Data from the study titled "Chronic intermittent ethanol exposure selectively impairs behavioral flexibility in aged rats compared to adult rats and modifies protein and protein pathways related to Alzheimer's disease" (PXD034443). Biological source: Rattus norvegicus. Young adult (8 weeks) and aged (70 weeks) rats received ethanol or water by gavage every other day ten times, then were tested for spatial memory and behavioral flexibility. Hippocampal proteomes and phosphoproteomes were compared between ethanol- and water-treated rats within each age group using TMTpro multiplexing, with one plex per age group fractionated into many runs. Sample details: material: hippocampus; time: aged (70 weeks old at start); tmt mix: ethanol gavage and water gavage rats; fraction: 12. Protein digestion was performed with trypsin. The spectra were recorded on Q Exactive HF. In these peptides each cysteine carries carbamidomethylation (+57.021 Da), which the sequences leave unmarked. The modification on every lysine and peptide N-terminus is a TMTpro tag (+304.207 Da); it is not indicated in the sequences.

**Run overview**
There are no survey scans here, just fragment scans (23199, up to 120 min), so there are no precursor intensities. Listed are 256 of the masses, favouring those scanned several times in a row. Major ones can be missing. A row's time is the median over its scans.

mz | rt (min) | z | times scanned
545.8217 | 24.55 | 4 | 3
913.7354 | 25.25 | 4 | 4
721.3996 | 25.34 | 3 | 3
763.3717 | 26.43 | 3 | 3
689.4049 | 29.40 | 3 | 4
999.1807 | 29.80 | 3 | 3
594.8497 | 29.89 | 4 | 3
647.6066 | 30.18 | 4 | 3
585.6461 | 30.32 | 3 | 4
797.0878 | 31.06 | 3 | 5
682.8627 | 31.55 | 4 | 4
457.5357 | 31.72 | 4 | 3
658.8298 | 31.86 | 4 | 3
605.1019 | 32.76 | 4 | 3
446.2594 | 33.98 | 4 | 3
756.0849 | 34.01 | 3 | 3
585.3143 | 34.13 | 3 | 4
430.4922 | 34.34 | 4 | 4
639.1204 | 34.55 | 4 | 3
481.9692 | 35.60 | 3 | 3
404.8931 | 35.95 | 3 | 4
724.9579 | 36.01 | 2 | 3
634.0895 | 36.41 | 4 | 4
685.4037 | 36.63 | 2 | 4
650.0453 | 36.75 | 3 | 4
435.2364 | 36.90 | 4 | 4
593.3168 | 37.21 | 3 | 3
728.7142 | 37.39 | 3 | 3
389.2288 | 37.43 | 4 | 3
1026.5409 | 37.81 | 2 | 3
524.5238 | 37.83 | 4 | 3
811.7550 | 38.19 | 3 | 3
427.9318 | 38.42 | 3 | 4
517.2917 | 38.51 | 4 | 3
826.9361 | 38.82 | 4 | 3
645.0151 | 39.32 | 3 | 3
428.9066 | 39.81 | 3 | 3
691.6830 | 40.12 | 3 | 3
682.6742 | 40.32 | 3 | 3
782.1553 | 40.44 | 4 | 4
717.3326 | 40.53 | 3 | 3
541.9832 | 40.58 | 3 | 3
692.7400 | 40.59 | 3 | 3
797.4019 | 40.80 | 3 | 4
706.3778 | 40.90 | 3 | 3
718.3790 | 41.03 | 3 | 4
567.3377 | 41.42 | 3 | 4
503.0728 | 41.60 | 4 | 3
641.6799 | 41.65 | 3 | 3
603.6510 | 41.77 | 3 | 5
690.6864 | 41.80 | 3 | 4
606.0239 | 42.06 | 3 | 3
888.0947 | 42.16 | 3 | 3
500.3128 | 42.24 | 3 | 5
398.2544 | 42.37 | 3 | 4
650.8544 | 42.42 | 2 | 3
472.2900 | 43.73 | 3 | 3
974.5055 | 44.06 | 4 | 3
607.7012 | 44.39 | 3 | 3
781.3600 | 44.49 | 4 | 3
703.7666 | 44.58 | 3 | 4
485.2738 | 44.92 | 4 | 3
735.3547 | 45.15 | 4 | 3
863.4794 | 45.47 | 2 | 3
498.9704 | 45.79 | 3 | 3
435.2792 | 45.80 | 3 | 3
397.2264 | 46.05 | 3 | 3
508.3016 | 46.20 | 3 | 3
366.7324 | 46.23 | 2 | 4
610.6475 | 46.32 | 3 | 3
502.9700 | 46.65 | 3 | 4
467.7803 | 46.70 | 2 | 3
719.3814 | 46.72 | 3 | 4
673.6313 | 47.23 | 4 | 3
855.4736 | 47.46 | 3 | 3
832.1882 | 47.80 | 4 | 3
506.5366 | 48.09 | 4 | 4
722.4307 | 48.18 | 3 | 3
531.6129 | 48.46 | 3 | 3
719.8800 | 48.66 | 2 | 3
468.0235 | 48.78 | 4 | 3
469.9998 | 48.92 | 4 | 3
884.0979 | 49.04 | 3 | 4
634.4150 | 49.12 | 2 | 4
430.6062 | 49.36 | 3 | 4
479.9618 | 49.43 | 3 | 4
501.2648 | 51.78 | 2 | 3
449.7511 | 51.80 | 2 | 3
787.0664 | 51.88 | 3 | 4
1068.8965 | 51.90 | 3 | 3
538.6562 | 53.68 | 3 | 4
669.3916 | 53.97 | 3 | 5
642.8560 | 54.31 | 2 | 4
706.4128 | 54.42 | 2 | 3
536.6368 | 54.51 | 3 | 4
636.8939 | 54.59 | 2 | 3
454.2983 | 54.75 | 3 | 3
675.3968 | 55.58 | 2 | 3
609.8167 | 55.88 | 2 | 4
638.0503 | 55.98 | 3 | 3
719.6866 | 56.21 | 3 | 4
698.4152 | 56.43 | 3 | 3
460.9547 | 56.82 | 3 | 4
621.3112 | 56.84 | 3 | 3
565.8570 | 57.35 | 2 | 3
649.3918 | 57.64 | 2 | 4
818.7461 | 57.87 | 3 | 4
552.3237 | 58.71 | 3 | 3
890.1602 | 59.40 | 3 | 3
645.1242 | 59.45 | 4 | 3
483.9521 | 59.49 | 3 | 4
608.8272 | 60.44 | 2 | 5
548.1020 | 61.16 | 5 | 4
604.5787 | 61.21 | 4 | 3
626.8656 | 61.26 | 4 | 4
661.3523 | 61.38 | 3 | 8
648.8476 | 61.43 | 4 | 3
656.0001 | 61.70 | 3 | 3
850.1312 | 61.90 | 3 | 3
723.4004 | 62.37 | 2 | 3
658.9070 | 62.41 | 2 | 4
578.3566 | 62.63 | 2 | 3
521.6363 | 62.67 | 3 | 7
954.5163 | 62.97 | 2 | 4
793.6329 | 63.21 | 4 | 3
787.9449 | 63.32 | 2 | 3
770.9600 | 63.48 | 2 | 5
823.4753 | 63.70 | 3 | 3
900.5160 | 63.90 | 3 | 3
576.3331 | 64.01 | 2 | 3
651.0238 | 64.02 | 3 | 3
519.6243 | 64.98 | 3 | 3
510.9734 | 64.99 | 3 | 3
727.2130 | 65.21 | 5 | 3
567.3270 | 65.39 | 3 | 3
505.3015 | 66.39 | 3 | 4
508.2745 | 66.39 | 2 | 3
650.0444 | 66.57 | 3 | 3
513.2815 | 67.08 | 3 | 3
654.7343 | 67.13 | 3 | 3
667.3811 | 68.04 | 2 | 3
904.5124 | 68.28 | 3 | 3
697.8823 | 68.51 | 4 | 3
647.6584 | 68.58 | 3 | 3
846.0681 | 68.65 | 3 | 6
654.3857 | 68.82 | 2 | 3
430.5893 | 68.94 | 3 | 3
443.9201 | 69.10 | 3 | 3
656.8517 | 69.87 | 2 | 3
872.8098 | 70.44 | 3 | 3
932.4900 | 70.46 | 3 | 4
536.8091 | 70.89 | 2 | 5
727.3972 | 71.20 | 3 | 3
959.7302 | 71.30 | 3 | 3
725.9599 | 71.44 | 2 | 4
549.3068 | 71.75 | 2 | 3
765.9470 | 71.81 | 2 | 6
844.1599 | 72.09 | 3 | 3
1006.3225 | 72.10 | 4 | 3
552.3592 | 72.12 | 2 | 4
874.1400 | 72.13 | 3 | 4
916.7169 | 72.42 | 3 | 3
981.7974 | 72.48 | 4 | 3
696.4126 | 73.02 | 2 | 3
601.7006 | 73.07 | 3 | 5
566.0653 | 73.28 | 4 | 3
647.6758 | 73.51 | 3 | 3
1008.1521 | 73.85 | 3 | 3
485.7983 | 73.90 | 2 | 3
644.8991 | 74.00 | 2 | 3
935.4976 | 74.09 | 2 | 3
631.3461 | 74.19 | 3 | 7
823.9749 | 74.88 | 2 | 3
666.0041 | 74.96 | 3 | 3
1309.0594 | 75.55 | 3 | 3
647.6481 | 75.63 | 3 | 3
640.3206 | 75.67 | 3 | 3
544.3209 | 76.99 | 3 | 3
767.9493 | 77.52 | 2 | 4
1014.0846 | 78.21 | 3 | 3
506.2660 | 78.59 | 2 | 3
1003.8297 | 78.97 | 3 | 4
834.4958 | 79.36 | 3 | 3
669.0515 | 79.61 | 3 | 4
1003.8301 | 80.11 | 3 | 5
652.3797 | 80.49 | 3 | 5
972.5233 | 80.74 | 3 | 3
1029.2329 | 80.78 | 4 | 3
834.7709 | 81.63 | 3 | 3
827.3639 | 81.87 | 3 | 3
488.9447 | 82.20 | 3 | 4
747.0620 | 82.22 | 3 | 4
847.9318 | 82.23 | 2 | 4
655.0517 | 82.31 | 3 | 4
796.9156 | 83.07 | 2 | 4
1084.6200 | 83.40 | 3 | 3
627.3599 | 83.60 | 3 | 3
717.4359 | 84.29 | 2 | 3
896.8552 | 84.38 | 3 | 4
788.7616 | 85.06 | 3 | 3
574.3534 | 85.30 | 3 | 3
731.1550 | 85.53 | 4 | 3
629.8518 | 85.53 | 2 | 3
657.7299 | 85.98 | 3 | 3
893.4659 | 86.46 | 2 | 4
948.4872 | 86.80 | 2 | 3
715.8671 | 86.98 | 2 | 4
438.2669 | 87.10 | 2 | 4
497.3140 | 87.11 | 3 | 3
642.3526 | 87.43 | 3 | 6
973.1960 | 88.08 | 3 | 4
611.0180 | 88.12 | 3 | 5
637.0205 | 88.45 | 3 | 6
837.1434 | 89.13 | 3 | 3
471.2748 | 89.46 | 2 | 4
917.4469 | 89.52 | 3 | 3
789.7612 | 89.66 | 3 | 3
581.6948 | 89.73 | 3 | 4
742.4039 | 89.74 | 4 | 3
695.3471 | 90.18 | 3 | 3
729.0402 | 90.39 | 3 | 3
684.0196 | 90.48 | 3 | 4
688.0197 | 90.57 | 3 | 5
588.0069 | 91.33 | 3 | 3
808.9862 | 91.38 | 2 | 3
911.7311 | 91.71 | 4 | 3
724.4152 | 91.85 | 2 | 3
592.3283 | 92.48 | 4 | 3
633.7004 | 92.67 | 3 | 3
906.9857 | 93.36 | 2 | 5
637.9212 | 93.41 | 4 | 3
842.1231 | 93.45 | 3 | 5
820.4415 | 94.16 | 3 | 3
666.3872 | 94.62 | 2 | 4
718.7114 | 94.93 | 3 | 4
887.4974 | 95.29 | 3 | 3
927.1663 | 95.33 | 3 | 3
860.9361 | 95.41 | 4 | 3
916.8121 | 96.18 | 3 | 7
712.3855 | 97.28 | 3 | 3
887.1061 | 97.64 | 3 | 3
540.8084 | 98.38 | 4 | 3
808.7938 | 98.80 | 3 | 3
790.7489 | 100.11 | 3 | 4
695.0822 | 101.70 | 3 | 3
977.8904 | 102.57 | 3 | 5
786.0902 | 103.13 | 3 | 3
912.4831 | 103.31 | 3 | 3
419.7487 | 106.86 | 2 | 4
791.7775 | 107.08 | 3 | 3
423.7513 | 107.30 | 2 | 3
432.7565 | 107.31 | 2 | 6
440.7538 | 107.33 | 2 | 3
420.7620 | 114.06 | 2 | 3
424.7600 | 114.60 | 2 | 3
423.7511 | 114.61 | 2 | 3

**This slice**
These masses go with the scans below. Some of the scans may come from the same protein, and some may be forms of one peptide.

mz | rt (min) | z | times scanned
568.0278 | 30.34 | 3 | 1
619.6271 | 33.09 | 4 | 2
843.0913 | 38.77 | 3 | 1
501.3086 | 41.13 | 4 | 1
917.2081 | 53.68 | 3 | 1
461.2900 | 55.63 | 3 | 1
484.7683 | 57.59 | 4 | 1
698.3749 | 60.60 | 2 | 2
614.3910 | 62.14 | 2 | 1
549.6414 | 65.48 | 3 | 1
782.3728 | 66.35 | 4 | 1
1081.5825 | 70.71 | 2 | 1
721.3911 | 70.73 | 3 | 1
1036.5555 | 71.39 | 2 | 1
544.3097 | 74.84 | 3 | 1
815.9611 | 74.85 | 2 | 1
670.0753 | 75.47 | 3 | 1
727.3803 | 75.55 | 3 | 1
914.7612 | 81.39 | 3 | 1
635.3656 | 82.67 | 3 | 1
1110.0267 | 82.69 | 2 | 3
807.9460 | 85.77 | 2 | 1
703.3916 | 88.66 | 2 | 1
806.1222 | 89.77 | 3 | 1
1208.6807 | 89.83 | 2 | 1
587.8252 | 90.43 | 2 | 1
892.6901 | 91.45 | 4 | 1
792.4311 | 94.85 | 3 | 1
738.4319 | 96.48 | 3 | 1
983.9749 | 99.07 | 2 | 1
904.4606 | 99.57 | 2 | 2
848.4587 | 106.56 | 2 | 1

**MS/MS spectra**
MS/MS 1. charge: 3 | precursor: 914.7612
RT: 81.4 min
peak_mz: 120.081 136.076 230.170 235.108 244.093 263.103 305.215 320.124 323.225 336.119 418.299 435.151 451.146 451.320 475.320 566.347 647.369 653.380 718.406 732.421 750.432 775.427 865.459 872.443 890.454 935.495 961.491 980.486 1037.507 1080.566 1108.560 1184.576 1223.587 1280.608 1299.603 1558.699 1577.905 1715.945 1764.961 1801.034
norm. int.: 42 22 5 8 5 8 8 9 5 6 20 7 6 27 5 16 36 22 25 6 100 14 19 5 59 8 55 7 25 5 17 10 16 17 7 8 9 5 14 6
Proposed peptide: IGGDAGDAFDGYDFGDDPSDK
Estimated confidence: 0.99
Other contenders: none
Source protein: Fibrinogen gamma chain (Fgg, P02680)
Assigned peaks:
y4: 750.432
b7: 890.454
b8: 961.491
F immonium: 120.081
b4: 647.369
y1: 451.320
b5: 718.406
y7: 1037.507
y3: 653.380
Y immonium: 136.076
b1: 418.299
y5: 865.459
b9: 1108.560
b11: 1280.608
b10: 1223.587
y2: 566.347
b6: 775.427
y8: 1184.576
internal FDG: 320.124
intact tag: 305.215
b13: 1558.699
internal FD-CO: 235.108
internal FD: 263.103
y9: 1299.603
internal DFGD: 435.151
y6: 980.486
internal DGYD: 451.146
internal DGY: 336.119
y4-H2O: 732.421
a9: 1080.566
b7-H2O: 872.443
internal GDA: 244.093
b2: 475.320

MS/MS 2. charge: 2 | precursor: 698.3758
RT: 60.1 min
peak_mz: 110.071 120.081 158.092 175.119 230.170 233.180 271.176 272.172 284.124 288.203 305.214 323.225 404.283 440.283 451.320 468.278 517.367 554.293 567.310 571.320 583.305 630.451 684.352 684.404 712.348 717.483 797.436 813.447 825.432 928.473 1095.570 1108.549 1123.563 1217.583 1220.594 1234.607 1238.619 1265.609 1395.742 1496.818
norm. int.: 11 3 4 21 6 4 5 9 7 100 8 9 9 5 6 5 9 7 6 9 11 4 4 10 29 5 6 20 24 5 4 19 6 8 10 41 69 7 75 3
Proposed peptide: YDEIPADLR
Estimated confidence: 0.99
Other contenders: none
Source protein: Elongation factor G, mitochondrial (Gfm1, Q07803)
Assigned peaks:
y2: 288.203
parent: 1395.742
b3: 712.348
b4: 825.432
y1: 175.119
y7: 813.447
b7: 1108.549
b2: 583.305
y6: 684.404
y5: 571.320
intact tag: 305.214
y5-NH3: 554.293
internal PAD: 284.124
a4: 797.436
b1: 468.278
a1: 440.283
y2-NH3: 271.176
y8: 928.473
a3: 684.352
y1-NH3: 158.092

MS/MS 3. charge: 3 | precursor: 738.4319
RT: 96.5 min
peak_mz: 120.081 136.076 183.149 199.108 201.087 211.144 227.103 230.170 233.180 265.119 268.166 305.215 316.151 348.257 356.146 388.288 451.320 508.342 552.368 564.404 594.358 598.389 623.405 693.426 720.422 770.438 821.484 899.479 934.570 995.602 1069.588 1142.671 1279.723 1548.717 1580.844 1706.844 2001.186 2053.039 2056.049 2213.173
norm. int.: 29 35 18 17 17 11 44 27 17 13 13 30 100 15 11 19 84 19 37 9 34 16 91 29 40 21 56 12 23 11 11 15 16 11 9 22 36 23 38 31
Proposed peptide: AAFVQIPIGLEGDFK
Estimated confidence: 0.99
Other contenders: none
Source protein: Elongation factor G, mitochondrial (Gfm1, Q07803)
Assigned peaks:
y1: 451.320
b5: 821.484
b3: 594.358
intact tag: 305.215
F immonium: 120.081
b4: 693.426
b6: 934.570
y4: 770.438
y2: 598.389
y9: 1279.723
a1: 348.257
internal PIG: 268.166
y5: 899.479
y7: 1069.588

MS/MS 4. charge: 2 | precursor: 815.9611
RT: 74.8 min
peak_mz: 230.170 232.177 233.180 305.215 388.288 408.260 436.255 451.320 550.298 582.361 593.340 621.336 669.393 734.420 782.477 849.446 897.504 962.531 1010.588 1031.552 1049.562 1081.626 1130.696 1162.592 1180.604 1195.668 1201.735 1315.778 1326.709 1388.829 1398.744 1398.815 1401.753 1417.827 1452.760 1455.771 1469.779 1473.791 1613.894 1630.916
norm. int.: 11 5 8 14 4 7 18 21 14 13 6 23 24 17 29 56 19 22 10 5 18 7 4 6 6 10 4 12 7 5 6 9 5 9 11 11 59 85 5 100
Proposed peptide: MNALDLSMK
Estimated confidence: 0.99
Other contenders: none
Source protein: Heme oxygenase 2 (Hmox2, P23711)
Assigned peaks:
parent: 1630.916
b5: 849.446
y4: 782.477
y3: 669.393
b3: 621.336
b6: 962.531
y1: 451.320
y5: 897.504
b7: 1049.562
b1: 436.255
b4: 734.420
b2: 550.298
intact tag: 305.215
y2: 582.361
y8: 1195.668
y6: 1010.588
a1: 408.260
y7: 1081.626
a3: 593.340
b8: 1180.604
b8-H2O: 1162.592
b7-H2O: 1031.552

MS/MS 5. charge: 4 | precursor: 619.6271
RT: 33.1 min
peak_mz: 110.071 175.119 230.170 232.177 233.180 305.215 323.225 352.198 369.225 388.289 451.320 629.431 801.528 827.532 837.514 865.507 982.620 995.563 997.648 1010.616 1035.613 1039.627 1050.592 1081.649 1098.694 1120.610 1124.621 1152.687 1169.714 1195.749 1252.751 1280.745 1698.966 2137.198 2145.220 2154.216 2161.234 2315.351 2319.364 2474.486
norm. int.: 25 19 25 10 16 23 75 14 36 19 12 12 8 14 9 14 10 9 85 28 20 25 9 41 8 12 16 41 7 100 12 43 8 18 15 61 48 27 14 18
Proposed peptide: KGSEAAQPTPVKPPR
Estimated confidence: 0.99
Other contenders: none
Source protein: Caveolae-associated protein 3 (Cavin3, Q9Z1H9)
Assigned peaks:
y8: 1195.749
y6: 997.648
b7: 1280.745
b6: 1152.687
b5: 1081.649
y3: 369.225
b4: 1010.616
intact tag: 305.215
y1: 175.119
y3-NH3: 352.198
internal PTPVK: 827.532
a7: 1252.751
internal PVK: 629.431
a4: 982.620
y4: 801.528
y7: 1098.694

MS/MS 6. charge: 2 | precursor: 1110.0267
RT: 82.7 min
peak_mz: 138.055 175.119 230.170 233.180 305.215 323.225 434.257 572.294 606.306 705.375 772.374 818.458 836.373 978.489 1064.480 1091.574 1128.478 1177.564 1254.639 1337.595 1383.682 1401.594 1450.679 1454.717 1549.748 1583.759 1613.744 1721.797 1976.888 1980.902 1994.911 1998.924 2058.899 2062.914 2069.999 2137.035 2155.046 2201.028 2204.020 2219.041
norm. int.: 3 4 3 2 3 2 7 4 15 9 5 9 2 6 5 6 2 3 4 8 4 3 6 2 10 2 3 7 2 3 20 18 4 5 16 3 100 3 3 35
Proposed peptide: EGDVICIYEAEM(ox)QWR
Estimated confidence: 0.99
Other contenders: none
Source protein: NADH dehydrogenase [ubiquinone] 1 beta subcomplex subunit 10 (Ndufb10, A6HCX0)
Assigned peaks:
parent: 2219.041
b3: 606.306
y12-CH4SO: 1549.748
b5: 818.458
b4: 705.375
y10-CH4SO: 1337.595
b1: 434.257
y14-CH4SO: 1721.797
b7: 1091.574
b6: 978.489
y11-CH4SO: 1450.679
y6-CH4SO: 772.374
y8-CH4SO: 1064.480
y4-CH4SO: 572.294
y1: 175.119
b9: 1383.682
b8: 1254.639
y10: 1401.594
y12: 1613.744
y9-CH4SO: 1177.564
intact tag: 305.215
y8: 1128.478
b10: 1454.717
y6: 836.373
b11: 1583.759

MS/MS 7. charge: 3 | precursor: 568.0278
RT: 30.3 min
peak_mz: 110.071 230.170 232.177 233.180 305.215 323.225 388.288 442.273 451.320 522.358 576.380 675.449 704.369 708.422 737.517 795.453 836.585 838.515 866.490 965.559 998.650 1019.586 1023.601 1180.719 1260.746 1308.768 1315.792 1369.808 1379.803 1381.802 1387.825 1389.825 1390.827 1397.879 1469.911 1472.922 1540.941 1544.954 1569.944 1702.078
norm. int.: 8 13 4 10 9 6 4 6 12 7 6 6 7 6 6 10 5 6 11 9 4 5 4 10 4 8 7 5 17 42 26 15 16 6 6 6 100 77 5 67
Proposed peptide: KVASGEAK
Estimated confidence: 0.90
Other contenders: none
Source protein: Histone H1.5 (H1-5, D3ZBN0)
Assigned peaks:
parent: 1702.078
y1: 451.320
y6: 866.490
y5: 795.453
b6: 1180.719
intact tag: 305.215
y7: 965.559
y2: 522.358
y4: 708.422
b1: 737.517
b2: 836.585

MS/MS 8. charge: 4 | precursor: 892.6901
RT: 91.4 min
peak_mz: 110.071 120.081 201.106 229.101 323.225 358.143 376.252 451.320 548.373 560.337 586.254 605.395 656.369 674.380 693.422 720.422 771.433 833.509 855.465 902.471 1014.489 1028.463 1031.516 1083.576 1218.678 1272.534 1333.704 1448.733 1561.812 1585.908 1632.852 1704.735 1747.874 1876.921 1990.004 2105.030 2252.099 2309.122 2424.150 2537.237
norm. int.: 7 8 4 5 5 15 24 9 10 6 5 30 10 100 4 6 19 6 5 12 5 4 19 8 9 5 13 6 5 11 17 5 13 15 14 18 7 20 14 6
Proposed peptide: APSNPMELDGFDLEDALDDRNDLDGPK
Estimated confidence: 0.99
Other contenders: none
Source protein: CD99 antigen-like protein 2 (Cd99l4, A0ABK0LJB7)
Assigned peaks:
b4: 674.380
y3: 605.395
b1: 376.252
y18: 2309.122
b5: 771.433
b7: 1031.516
y16: 2105.030
y12: 1632.852
internal PME: 358.143
y14: 1876.921
y15: 1990.004
y19: 2424.150
y13: 1747.874
y9: 1333.704
b6: 902.471
y2: 548.373
b4-H2O: 656.369
y1: 451.320
y8: 1218.678
F immonium: 120.081
y17: 2252.099
y20: 2537.237
b3: 560.337
y10: 1448.733
y5: 833.509
y4: 720.422
y11: 1561.812
b7-NH3: 1014.489
internal PMELD: 586.254
internal PM: 229.101
internal PM-CO: 201.106

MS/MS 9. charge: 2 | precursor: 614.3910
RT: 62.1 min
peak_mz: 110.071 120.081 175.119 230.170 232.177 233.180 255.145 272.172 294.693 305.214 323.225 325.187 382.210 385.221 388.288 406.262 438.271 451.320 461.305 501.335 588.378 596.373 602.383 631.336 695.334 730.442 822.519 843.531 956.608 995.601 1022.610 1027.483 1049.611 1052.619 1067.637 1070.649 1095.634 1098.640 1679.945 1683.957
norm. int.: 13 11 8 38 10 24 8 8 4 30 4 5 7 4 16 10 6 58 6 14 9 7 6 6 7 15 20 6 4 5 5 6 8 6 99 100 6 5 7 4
Proposed peptide: TPVQLLPR
Estimated confidence: 0.90
Other contenders: none
Source protein: Pleckstrin homology domain-containing family G member 5 (Plekhg5, Q6RFZ7)
Assigned peaks:
intact tag: 305.214
y7: 822.519
b4: 730.442
b1: 406.262
y1: 175.119
y2: 272.172
y2-NH3: 255.145
b3: 602.383
b5: 843.531
b6: 956.608

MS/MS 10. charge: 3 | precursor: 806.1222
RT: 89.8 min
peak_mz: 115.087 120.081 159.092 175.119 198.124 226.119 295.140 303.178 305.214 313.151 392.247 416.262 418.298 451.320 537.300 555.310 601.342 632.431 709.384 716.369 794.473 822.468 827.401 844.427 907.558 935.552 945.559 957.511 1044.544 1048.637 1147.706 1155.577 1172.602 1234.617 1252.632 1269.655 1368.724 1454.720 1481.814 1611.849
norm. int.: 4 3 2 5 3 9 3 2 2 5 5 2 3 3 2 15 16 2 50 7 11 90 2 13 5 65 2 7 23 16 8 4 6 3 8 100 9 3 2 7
Proposed peptide: SYPGLLIVPQSIQDNALQR
Estimated confidence: 0.99
Other contenders: none
Source protein: SET binding factor 1 (Sbf1, M0RAP5)
Assigned peaks:
y11: 1269.655
b5: 822.468
b6: 935.552
b4: 709.384
y9: 1044.544
y5: 601.342
b7: 1048.637
b2: 555.310
y7: 844.427
a5: 794.473
y12: 1368.724
internal PQ: 226.119
y11-NH3: 1252.632
b8: 1147.706
y8: 957.511
y6: 716.369
y10: 1172.602
internal PQS: 313.151
y1: 175.119
b1: 392.247
a6: 907.558
y10-NH3: 1155.577
internal PQ-CO: 198.124
internal PQS-H2O: 295.140
b2-H2O: 537.300
y2: 303.178
y7-NH3: 827.401
y3: 416.262
y13: 1481.814
intact tag: 305.214

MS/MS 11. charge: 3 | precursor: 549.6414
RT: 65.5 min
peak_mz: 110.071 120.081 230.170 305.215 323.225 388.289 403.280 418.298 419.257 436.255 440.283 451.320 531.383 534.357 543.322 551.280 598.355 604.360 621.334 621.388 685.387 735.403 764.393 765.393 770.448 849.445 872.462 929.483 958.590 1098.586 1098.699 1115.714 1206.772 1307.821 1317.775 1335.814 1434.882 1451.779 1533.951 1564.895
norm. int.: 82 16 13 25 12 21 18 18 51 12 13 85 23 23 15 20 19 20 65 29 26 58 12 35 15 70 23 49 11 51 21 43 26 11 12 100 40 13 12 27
Relative to scan 4, the neutral mass is about 15.99 Da heavier. Recurring here: that scan's b1, b3, b5 and y1. Shifted by that mass: that scan's y2 to 598.355, y3 to 685.387.
Proposed peptide: MNALDLSM(ox)K
Estimated confidence: 0.99
Other contenders: none
Source protein: Heme oxygenase 2 (Hmox2, P23711)
Assigned peaks:
y1: 451.320
b5: 849.445
b3: 621.334
y3-CH4SO: 621.388
y3: 685.387
intact tag: 305.215
y2-CH4SO: 534.357
y2: 598.355
b1: 436.255

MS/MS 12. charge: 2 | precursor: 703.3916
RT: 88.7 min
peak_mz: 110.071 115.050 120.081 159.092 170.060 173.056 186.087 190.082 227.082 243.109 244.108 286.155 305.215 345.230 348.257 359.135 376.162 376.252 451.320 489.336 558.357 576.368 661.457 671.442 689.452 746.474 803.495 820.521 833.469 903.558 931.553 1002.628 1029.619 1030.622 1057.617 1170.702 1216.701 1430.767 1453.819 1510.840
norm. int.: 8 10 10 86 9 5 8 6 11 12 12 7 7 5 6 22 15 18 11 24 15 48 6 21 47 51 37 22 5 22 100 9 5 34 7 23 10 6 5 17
Proposed peptide: ALSLGGQVWGN
Estimated confidence: 0.99
Other contenders: none
Source protein: Synaptic vesicle glycoprotein 2A (Sv2a, Q02563)
Assigned peaks:
b7: 931.553
W immonium: 159.092
b5: 746.474
b3: 576.368
b4: 689.452
b6: 803.495
b8: 1030.622
b2: 489.336
a7: 903.558
y3-NH3: 359.135
b4-H2O: 671.442
b1: 376.252
b3-H2O: 558.357
y3: 376.162
internal WG: 244.108
internal GGQ: 243.109
y1-H2O: 115.050
b9: 1216.701
a8: 1002.628
internal GQ: 186.087
intact tag: 305.215
internal VW: 286.155
a4: 661.457
y2: 190.082
a1: 348.257
y2-NH3: 173.056

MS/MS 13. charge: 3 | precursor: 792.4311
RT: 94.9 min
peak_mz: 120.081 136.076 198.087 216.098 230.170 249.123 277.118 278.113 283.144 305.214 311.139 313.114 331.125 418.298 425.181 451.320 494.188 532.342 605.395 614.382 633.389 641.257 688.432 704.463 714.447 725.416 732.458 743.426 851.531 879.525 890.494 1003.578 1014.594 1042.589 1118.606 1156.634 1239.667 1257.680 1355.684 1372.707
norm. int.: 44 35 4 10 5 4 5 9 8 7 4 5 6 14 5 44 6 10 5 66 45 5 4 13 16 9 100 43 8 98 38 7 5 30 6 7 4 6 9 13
Proposed peptide: INTVFYNTDLFEYK
Estimated confidence: 0.99
Other contenders: none
Source protein: Synaptic vesicle glycoprotein 2A (Sv2a, Q02563)
Assigned peaks:
b4: 732.458
b5: 879.525
y2: 614.382
b3: 633.389
F immonium: 120.081
y1: 451.320
y3: 743.426
y4: 890.494
Y immonium: 136.076
b6: 1042.589
b4-H2O: 714.447
b1: 418.298
b9: 1372.707
a4: 704.463
b2: 532.342
internal NT: 216.098
internal YN: 278.113
y3-H2O: 725.416
b9-NH3: 1355.684
internal FY-CO: 283.144
a5: 851.531
y5: 1003.578
b7: 1156.634
intact tag: 305.214
internal YNTD: 494.188
b8: 1257.680
y6: 1118.606
internal NTD: 331.125
internal NTD-H2O: 313.114
a3: 605.395
internal FE: 277.118
internal FYN: 425.181
a6: 1014.594
b8-H2O: 1239.667
internal FY: 311.139
internal NT-H2O: 198.087
internal FE-CO: 249.123

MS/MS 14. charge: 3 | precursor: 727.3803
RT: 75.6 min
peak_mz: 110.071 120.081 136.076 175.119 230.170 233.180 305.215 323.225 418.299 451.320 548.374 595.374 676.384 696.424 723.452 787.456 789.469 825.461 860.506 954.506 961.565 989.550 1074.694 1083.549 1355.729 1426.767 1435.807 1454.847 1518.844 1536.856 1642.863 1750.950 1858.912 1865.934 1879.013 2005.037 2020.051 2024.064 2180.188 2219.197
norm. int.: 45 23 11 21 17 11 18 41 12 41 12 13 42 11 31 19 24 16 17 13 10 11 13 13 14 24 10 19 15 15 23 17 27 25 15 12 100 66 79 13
Proposed peptide: EIEIAEQEM(ox)PALM(ox)ALR
Estimated confidence: 0.90
Other contenders: none
Source protein: a variant or close relative of S-adenosylhomocysteine hydrolase-like protein 1 (Ahcyl1, B5DFN2)
Assigned peaks:
b3: 676.384
y7-CH4SO: 723.452
b4: 789.469
y1: 175.119
y7: 787.456
intact tag: 305.215
b5: 860.506
b6: 989.550

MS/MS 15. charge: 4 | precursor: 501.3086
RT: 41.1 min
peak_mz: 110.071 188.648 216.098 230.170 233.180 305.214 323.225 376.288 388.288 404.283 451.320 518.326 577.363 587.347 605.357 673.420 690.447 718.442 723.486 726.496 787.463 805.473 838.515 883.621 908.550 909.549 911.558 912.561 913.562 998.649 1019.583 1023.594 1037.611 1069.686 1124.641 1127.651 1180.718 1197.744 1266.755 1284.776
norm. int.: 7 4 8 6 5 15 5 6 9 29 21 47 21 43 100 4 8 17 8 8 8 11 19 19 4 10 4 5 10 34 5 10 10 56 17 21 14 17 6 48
Proposed peptide: VNSLSQADKK
Estimated confidence: 0.99
Other contenders: none
Source protein: Presequence protease, mitochondrial (Pitrm1, A0A0G2K6D5)
Assigned peaks:
b3: 605.357
y4: 1069.686
y6: 1284.776
b2: 518.326
b3-H2O: 587.347
y3: 998.649
b1: 404.283
y1: 451.320
a3: 577.363
y2: 883.621
b4: 718.442
y5: 1197.744
intact tag: 305.214
y5-NH3: 1180.718
b5: 805.473
a4: 690.447
internal SQ: 216.098
b5-H2O: 787.463
y6-H2O: 1266.755
a1: 376.288

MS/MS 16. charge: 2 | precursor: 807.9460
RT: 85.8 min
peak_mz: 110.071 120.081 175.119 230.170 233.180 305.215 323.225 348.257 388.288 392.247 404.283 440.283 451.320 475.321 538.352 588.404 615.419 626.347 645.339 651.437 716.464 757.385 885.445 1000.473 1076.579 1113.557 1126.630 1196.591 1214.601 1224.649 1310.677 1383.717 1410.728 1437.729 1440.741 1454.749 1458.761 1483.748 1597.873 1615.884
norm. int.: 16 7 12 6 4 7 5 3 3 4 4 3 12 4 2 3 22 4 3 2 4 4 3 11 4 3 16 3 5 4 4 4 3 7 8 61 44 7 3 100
Proposed peptide: SFSMQDLTLIR
Estimated confidence: 0.99
Other contenders: none
Source protein: Receptor expression-enhancing protein (Reep2, A0A0G2K1L5)
Assigned peaks:
y5: 615.419
y1: 175.119
b6: 1000.473
intact tag: 305.215
F immonium: 120.081
b8: 1214.601
b3: 626.347
b4: 757.385
y9: 1076.579
b1: 392.247
b8-H2O: 1196.591
b5: 885.445
b7: 1113.557

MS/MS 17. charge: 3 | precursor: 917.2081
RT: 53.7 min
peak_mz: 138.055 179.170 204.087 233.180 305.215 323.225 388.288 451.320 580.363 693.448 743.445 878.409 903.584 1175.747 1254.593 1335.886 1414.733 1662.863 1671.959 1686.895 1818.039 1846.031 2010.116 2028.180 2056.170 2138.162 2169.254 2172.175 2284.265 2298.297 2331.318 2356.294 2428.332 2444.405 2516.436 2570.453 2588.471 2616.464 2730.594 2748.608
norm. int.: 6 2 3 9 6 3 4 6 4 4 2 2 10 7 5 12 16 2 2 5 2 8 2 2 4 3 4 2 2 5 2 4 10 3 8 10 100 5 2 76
Proposed peptide: LKECCDKPLLEK
Estimated confidence: 0.90
Other contenders: none
Source protein: Albumin (ALB, P02769, Bos taurus), a common contaminant
Assigned peaks:
b6: 1414.733
y6: 1335.886
y5: 903.584
y1: 451.320
intact tag: 305.215
y2: 580.363
y3: 693.448

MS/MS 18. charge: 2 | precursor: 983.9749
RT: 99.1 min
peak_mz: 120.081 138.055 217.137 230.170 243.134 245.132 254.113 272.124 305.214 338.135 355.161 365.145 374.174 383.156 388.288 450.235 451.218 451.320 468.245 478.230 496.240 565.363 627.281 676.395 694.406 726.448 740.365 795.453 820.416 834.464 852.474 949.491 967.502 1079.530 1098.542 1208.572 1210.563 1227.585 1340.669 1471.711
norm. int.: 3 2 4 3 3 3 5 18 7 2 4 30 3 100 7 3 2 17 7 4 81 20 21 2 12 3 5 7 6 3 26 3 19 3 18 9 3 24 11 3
Proposed peptide: none found

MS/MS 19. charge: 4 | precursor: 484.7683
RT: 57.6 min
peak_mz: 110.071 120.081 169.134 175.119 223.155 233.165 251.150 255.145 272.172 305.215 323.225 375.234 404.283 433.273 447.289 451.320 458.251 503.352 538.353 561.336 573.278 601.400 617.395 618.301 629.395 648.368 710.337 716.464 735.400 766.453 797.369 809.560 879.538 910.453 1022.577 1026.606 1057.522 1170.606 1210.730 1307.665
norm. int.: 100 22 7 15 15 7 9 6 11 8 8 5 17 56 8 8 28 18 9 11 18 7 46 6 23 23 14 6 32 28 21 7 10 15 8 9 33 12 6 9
Proposed peptide: QPVHIFLSHDWPR
Estimated confidence: 0.99
Other contenders: none
Source protein: Lariat debranching enzyme (Dbr1, A6I2E0)
Assigned peaks:
H immonium: 110.071
b1: 433.273
y8: 1057.522
y3: 458.251
b4: 766.453
b3: 629.395
F immonium: 120.081
y6: 797.369
y4: 573.278
internal HI-CO: 223.155
y1: 175.119
y7: 910.453
y5: 710.337
y9: 1170.606
y2: 272.172
b5: 879.538
y10: 1307.665
internal HI: 251.150
b6: 1026.606
intact tag: 305.215
a3: 601.400
y2-NH3: 255.145

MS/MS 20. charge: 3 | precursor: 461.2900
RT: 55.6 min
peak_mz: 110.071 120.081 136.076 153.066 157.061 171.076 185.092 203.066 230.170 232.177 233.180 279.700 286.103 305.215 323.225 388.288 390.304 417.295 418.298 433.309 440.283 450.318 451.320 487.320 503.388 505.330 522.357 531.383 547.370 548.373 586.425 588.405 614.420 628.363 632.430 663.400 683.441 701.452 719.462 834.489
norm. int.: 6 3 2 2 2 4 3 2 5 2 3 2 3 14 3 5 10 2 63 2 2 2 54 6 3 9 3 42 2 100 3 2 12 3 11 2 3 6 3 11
Proposed peptide: LLTSDPK
Estimated confidence: 0.99
Other contenders: none
Source protein: Succinate--CoA ligase [GDP-forming] subunit beta, mitochondrial (Suclg2, A0A8I6AHY6)
Assigned peaks:
y2: 548.373
b1: 418.298
y1: 451.320
b2: 531.383
intact tag: 305.215
b3-H2O: 614.420
b5: 834.489
b3: 632.430
a1: 390.304
b4-H2O: 701.452
a2: 503.388
b4: 719.462
y3: 663.400
internal SD: 203.066
y1-H2O: 433.309

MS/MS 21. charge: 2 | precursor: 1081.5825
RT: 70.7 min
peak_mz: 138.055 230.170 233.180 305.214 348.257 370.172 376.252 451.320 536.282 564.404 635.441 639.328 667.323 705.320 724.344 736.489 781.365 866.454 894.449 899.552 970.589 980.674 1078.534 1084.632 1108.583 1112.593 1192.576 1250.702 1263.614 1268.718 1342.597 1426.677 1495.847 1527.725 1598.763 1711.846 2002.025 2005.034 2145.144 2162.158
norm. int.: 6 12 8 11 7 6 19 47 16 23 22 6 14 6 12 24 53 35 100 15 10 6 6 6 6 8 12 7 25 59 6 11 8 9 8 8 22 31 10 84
Proposed peptide: ACMGGLPSNAYTAIK
Estimated confidence: 0.99
Other contenders: none
Source protein: Cathepsin F (Ctsf, Q499S6)
Assigned peaks:
b6: 894.449
parent: 2162.158
y9: 1268.718
b5: 781.365
y1: 451.320
a6: 866.454
b10: 1263.614
y4: 736.489
y2: 564.404
y3: 635.441
b1: 376.252
b2: 536.282
y5: 899.552
b3: 667.323
b4: 724.344
b9: 1192.576
b11: 1426.677
intact tag: 305.214
y6: 970.589
b12: 1527.725
b13: 1598.763
b14: 1711.846
y12: 1495.847
y9-H2O: 1250.702
a1: 348.257
a3: 639.328
b8: 1078.534
internal PSNA: 370.172
y7: 1084.632

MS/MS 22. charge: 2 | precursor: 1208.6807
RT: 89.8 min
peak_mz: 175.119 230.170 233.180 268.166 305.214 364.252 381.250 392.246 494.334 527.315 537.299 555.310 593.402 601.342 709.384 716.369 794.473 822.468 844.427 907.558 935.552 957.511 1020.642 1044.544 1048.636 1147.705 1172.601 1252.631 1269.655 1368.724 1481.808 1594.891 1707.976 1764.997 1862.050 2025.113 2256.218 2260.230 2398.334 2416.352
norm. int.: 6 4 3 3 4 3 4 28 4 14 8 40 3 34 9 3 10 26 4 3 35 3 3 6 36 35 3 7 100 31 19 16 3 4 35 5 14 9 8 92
The same neutral mass as scan 10, in a different charge state and at about the same time. The peaks in common include that scan's y6, y7, y8, y9, y10, y11, y12 and y13.
Proposed peptide: SYPGLLIVPQSIQDNALQR
Estimated confidence: 0.99
Other contenders: none
Source protein: SET binding factor 1 (Sbf1, M0RAP5)
Assigned peaks:
y11: 1269.655
parent: 2416.352
b2: 555.310
b7: 1048.636
b6: 935.552
b8: 1147.705
y17: 1862.050
y5: 601.342
y12: 1368.724
b1: 392.246
b5: 822.468
y13: 1481.808
y14: 1594.891
a2: 527.315
a5: 794.473
b4: 709.384
b2-H2O: 537.299
y11-NH3: 1252.631
y9: 1044.544
y1: 175.119
y18: 2025.113
intact tag: 305.214
y16: 1764.997
y7: 844.427
internal PGLL: 381.250
internal PGLLI: 494.334
y6: 716.369
a6: 907.558
y15: 1707.976
y8: 957.511
a7: 1020.642
y10: 1172.601
internal PGLLIV: 593.402
a1: 364.252
internal PGL: 268.166

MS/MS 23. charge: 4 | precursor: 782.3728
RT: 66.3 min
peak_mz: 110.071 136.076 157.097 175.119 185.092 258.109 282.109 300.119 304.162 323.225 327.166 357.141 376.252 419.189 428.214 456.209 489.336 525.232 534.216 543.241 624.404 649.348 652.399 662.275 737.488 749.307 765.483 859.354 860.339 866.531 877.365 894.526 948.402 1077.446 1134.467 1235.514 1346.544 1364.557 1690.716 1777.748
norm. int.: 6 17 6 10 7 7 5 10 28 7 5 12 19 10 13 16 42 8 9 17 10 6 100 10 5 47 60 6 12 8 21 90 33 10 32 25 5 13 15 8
Proposed peptide: ALYLEPSDGVSPTQETGEAQSQDDER
Estimated confidence: 0.99
Other contenders: none
Source protein: SET binding factor 1 (Sbf1, M0RAP5)
Assigned peaks:
b3: 652.399
b5: 894.526
b4: 765.483
y6: 749.307
b2: 489.336
y8: 948.402
y10: 1134.467
y2: 304.162
y11: 1235.514
y7: 877.365
b1: 376.252
Y immonium: 136.076
internal PSDGVS: 543.241
internal PTQE: 456.209
y15: 1690.716
y12: 1364.557
internal PSDG: 357.141
y7-NH3: 860.339
internal PSD: 300.119
y5: 662.275
a3: 624.404
y1: 175.119
y3: 419.189
y9: 1077.446
y4: 534.216
a5: 866.531
y16: 1777.748
internal PS: 185.092
internal QE: 258.109
internal GV: 157.097
y7-H2O: 859.354
y12-H2O: 1346.544
internal PSD-H2O: 282.109
a4: 737.488
internal PTQ: 327.166

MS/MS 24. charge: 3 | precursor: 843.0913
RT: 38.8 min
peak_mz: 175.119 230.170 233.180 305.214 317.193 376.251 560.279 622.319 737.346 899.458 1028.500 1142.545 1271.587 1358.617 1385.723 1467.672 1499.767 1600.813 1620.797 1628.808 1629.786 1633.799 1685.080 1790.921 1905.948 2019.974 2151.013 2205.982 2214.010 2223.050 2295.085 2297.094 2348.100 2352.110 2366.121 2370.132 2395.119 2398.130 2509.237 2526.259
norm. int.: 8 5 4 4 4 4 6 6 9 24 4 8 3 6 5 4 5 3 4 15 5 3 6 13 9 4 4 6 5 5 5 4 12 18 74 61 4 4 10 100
Proposed peptide: AMDDKSENEPIENEAAR
Estimated confidence: 0.99
Other contenders: none
Source protein: Succinate--CoA ligase [GDP-forming] subunit beta, mitochondrial (Suclg2, A0A8I6AHY6)
Assigned peaks:
y8: 899.458
b9: 1628.808
y13: 1790.921
b4: 737.346
y14: 1905.948
y10: 1142.545
y1: 175.119
y5: 560.279
y12: 1358.617
b3: 622.319
b8: 1499.767
b7: 1385.723
b1: 376.251
y3: 317.193
y9: 1028.500
intact tag: 305.214
a9: 1600.813
y11: 1271.587

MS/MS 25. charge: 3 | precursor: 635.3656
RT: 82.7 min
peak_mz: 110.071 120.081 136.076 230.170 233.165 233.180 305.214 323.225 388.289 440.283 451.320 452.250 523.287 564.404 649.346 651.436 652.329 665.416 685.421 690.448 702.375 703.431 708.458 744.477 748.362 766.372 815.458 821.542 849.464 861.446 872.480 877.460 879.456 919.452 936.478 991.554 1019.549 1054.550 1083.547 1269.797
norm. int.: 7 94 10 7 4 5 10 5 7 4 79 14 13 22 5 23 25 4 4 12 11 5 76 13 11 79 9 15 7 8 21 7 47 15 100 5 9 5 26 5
Proposed peptide: M(ox)AENLGFLGSLK
Estimated confidence: 0.99
Other contenders: none
Source protein: Succinate--CoA ligase [GDP-forming] subunit beta, mitochondrial (Suclg2, A0A8I6AHY6)
Assigned peaks:
b6: 936.478
F immonium: 120.081
b4: 766.372
y1: 451.320
y4: 708.458
b5: 879.456
b7: 1083.547
b3: 652.329
y3: 651.436
y2: 564.404
b6-CH4SO: 872.480
y5: 821.542
b6-NH3: 919.452
b1: 452.250
b2: 523.287
y4-H2O: 690.448
b4-CH4SO: 702.375
b4-H2O: 748.362
intact tag: 305.214
b7-CH4SO: 1019.549
b5-CH4SO: 815.458
b5-H2O: 861.446

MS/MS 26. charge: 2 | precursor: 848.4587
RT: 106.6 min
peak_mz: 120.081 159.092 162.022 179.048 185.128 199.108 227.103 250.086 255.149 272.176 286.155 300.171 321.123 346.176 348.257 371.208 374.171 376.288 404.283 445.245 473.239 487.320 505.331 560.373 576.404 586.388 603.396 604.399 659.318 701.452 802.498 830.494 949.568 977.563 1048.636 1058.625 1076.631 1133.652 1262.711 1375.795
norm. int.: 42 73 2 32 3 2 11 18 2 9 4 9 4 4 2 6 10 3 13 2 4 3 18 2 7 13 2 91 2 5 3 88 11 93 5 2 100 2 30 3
Proposed peptide: VTVPEFVWLAAC
Estimated confidence: 0.99
Other contenders: none
Source protein: Endonuclease domain containing 1 (Endod1, D3ZIP8)
Assigned peaks:
b7: 1076.631
b6: 977.563
b3: 604.399
b5: 830.494
W immonium: 159.092
F immonium: 120.081
y1: 179.048
b8: 1262.711
b2: 505.331
y2: 250.086
b1: 404.283
b3-H2O: 586.388
internal PE: 227.103
a6: 949.568
internal PEF: 374.171
internal WL: 300.171
internal WL-CO: 272.176
a3: 576.404
internal WLA: 371.208
b4: 701.452
a7: 1048.636
y3: 321.123
internal VW: 286.155
internal VPEF: 473.239
b2-H2O: 487.320
a5: 802.498
a1: 376.288
internal LA: 185.128
b9: 1375.795
b7-H2O: 1058.625
internal PEFVW: 659.318
internal PE-CO: 199.108

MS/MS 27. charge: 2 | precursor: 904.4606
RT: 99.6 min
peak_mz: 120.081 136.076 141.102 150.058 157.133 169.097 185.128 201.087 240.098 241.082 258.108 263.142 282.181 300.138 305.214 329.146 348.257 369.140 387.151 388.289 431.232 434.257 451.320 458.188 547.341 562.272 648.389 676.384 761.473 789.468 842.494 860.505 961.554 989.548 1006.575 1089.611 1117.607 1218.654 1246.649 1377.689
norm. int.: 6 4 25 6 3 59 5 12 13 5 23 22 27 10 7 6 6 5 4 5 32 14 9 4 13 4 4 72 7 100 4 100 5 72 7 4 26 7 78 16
Against scan 14, this peptide measures about 372.21 Da lighter. Recurring here: that scan's b3, b4, b5 and b6.
Proposed peptide: EIEIAEQEMPALM
Estimated confidence: 0.99
Other contenders: none
Source protein: a variant or close relative of S-adenosylhomocysteine hydrolase-like protein 1 (Ahcyl1, B5DFN2)
Assigned peaks:
b4: 789.468
b5: 860.505
b8: 1246.649
b3: 676.384
b6: 989.548
internal PA: 169.097
y4: 431.232
internal PAL: 282.181
b7: 1117.607
internal PA-CO: 141.102
internal EQ: 258.108
y2: 263.142
b9: 1377.689
b1: 434.257
b2: 547.341
internal EQ-H2O: 240.098
internal AE: 201.087
internal MPA: 300.138
a4: 761.473
intact tag: 305.214
a8: 1218.654
y1: 150.058
internal AEQ: 329.146
internal IA: 185.128
internal EQE-H2O: 369.140
a6: 961.554
b5-H2O: 842.494
internal EQE: 387.151
a7: 1089.611
a3: 648.389
internal AEQE: 458.188
y5: 562.272
internal IA-CO: 157.133

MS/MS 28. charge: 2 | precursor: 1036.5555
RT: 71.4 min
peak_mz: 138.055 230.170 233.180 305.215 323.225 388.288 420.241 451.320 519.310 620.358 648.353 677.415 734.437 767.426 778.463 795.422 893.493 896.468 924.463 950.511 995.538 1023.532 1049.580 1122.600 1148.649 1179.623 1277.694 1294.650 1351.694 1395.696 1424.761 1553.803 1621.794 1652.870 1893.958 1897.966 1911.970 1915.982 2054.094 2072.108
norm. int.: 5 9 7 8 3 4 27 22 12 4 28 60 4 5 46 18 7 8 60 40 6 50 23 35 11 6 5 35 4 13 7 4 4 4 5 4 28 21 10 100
Proposed peptide: DVEFEVVGDTPEK
Estimated confidence: 0.99
Other contenders: none
Source protein: SUMO-activating enzyme subunit 2 (Uba2, B1WC32)
Assigned peaks:
parent: 2072.108
b5: 924.463
y3: 677.415
b6: 1023.532
y4: 778.463
y6: 950.511
b7: 1122.600
b9: 1294.650
b3: 648.353
b1: 420.241
y7: 1049.580
y1: 451.320
b4: 795.422
b10: 1395.696
b2: 519.310
y8: 1148.649
intact tag: 305.215
a5: 896.468
y10: 1424.761
y5: 893.493
b8: 1179.623
a6: 995.538
y9: 1277.694
a4: 767.426
y12: 1652.870
y11: 1553.803
a3: 620.358
b12: 1621.794

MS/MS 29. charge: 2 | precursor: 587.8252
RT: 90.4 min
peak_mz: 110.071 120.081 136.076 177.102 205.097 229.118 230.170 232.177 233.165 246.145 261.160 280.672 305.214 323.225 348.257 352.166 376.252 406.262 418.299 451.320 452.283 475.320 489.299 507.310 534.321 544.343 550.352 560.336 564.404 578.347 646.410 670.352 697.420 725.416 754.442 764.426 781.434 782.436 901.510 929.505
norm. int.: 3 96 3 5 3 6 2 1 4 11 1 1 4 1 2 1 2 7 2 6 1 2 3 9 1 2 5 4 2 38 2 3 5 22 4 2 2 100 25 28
Proposed peptide: TTAFGFLN
Estimated confidence: 0.99
Other contenders: none
Source protein: Synaptic vesicle glycoprotein 2A (Sv2a, Q02563)
Assigned peaks:
b5: 782.436
F immonium: 120.081
b3: 578.347
b6: 929.505
a6: 901.510
b4: 725.416
y2: 246.145
b2: 507.310
b1: 406.262
y2-NH3: 229.118
a4: 697.420
a3: 550.352
internal FG-CO: 177.102
a5: 754.442
intact tag: 305.214
internal FL-CO: 233.165
b3-H2O: 560.336
internal FG: 205.097
b2-H2O: 489.299
b5-H2O: 764.426
internal FGF: 352.166
internal FL: 261.160

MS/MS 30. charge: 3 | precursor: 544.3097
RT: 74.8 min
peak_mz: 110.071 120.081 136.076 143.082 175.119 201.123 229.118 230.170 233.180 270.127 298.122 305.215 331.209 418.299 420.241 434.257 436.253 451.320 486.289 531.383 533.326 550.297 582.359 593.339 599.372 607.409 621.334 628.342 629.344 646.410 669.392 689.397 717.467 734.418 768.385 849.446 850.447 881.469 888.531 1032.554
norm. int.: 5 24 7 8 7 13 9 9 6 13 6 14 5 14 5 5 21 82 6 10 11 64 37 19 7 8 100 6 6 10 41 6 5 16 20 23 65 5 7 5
Same neutral mass as scan 4, at another charge and at about the same time. The peaks in common include scan 4's b1, b2, b3, b4, b5, y1, y2 and y3.
Proposed peptide: MNALDLSMK
Estimated confidence: 0.99
Other contenders: none
Source protein: Heme oxygenase 2 (Hmox2, P23711)
Assigned peaks:
b3: 621.334
y1: 451.320
b2: 550.297
y3: 669.392
y2: 582.359
b5: 849.446
b1: 436.253
a3: 593.339
b4: 734.418
intact tag: 305.215
internal LS: 201.123
internal LD: 229.118

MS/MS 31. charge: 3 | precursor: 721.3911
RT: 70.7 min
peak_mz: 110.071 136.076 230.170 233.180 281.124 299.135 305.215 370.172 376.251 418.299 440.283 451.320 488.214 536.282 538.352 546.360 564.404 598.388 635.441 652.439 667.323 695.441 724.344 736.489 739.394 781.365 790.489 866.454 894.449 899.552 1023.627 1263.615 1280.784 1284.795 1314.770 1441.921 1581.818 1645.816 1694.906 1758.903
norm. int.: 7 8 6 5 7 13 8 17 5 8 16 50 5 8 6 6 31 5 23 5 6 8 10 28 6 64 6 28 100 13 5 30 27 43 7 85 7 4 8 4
Same neutral mass as scan 21, in a different charge state and at about the same time. The peaks in common include scan 21's b5, b6, b10, y1, y2, y3, y4 and y5.
Proposed peptide: ACMGGLPSNAYTAIK
Estimated confidence: 0.99
Other contenders: none
Source protein: Cathepsin F (Ctsf, Q499S6)
Assigned peaks:
b6: 894.449
b5: 781.365
y1: 451.320
y2: 564.404
b10: 1263.615
y4: 736.489
a6: 866.454
y3: 635.441
internal PSNA: 370.172
internal PSN: 299.135
y5: 899.552
b4: 724.344
intact tag: 305.215
b2: 536.282
Y immonium: 136.076
internal PSN-H2O: 281.124
b3: 667.323
b1: 376.251

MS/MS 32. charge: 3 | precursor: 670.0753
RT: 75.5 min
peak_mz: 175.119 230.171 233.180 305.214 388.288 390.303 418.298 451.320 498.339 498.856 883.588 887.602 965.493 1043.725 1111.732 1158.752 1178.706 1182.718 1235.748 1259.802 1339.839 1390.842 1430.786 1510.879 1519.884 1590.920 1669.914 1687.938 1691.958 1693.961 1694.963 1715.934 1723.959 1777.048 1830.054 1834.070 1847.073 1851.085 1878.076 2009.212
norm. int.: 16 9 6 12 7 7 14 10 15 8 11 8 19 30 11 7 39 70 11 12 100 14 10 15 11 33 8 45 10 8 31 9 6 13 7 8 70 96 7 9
Proposed peptide: IAEMTDIKPILR
Estimated confidence: 0.99
Other contenders: none
Source protein: Presequence protease, mitochondrial (Pitrm1, A0A0G2K6D5)
Assigned peaks:
y11: 1590.920
y6: 1043.725
b6: 965.493
y1: 175.119
y4: 498.339
b8: 1510.879
b1: 418.298
y9: 1390.842
intact tag: 305.214
y8: 1259.802
y10: 1519.884
a1: 390.303
y7: 1158.752

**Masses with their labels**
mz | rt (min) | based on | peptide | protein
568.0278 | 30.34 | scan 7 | KVASGEAK | H1-5
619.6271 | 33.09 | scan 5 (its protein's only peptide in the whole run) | KGSEAAQPTPVKPPR | Cavin3 (rests on one peptide)
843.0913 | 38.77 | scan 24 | AMDDKSENEPIENEAAR | Suclg2
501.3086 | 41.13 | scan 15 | VNSLSQADKK | Pitrm1
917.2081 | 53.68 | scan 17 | LKECCDKPLLEK | ALB of Bos taurus, a contaminant
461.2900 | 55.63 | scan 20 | LLTSDPK | Suclg2
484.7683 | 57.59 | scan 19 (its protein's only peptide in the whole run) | QPVHIFLSHDWPR | Dbr1 (rests on one peptide)
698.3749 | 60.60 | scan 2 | YDEIPADLR | Gfm1
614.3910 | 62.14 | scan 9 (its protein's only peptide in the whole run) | TPVQLLPR | Plekhg5 (rests on one peptide)
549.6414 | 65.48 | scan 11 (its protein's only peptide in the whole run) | MNALDLSM(ox)K | Hmox2 (rests on one peptide)
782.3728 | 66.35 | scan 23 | ALYLEPSDGVSPTQETGEAQSQDDER | Sbf1
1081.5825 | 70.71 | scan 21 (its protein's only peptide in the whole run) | ACMGGLPSNAYTAIK | Ctsf (rests on one peptide)
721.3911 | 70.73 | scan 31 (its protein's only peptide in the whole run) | ACMGGLPSNAYTAIK | Ctsf (rests on one peptide)
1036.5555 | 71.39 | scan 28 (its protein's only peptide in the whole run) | DVEFEVVGDTPEK | Uba2 (rests on one peptide)
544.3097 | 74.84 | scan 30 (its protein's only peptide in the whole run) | MNALDLSMK | Hmox2 (rests on one peptide)
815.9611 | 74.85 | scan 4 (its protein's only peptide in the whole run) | MNALDLSMK | Hmox2 (rests on one peptide)
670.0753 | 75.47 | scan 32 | IAEMTDIKPILR | Pitrm1
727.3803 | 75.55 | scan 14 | EIEIAEQEM(ox)PALM(ox)ALR | a variant or close relative of Ahcyl1
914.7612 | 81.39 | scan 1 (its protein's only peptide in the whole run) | IGGDAGDAFDGYDFGDDPSDK | Fgg (rests on one peptide)
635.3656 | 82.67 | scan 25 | M(ox)AENLGFLGSLK | Suclg2
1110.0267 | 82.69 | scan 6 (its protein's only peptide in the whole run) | EGDVICIYEAEM(ox)QWR | Ndufb10 (rests on one peptide)
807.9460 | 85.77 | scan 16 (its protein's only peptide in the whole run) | SFSMQDLTLIR | Reep2 (rests on one peptide)
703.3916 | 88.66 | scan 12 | ALSLGGQVWGN | Sv2a
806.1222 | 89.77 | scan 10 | SYPGLLIVPQSIQDNALQR | Sbf1
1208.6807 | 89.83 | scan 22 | SYPGLLIVPQSIQDNALQR | Sbf1
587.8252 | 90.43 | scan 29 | TTAFGFLN | Sv2a
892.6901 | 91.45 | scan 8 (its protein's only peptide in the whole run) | APSNPMELDGFDLEDALDDRNDLDGPK | Cd99l4 (rests on one peptide)
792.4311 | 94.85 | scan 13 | INTVFYNTDLFEYK | Sv2a
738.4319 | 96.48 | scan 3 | AAFVQIPIGLEGDFK | Gfm1
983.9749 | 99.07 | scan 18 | unassigned | -
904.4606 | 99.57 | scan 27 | EIEIAEQEMPALM | a variant or close relative of Ahcyl1
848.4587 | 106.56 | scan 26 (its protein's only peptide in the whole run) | VTVPEFVWLAAC | Endod1 (rests on one peptide)

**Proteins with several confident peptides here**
- Scans 2 and 3: 2 peptides of Elongation factor G, mitochondrial (Gfm1, Q07803). These scans cover residues 199-213 and 236-244 of its 751 residues.
- Scans 10, 22 and 23: 2 peptides of SET binding factor 1 (Sbf1, M0RAP5). These scans cover residues 696-721 and 1164-1182 of its 1893 residues.
- Scans 12, 13 and 29: 3 peptides of Synaptic vesicle glycoprotein 2A (Sv2a, Q02563). These scans cover residues 424-434, 552-565 and 683-690 of its 742 residues.
- Scans 14 and 27: 2 peptides of S-adenosylhomocysteine hydrolase-like protein 1 (Ahcyl1, B5DFN2) or of its close relatives.
- Scans 15 and 32: 2 peptides of Presequence protease, mitochondrial (Pitrm1, A0A0G2K6D5). These scans cover residues 525-534 and 751-762 of its 1035 residues.
- Scans 20, 24 and 25: 3 peptides of Succinate--CoA ligase [GDP-forming] subunit beta, mitochondrial (Suclg2, A0A8I6AHY6). These scans cover residues 217-228, 285-301 and 358-364 of its 442 residues.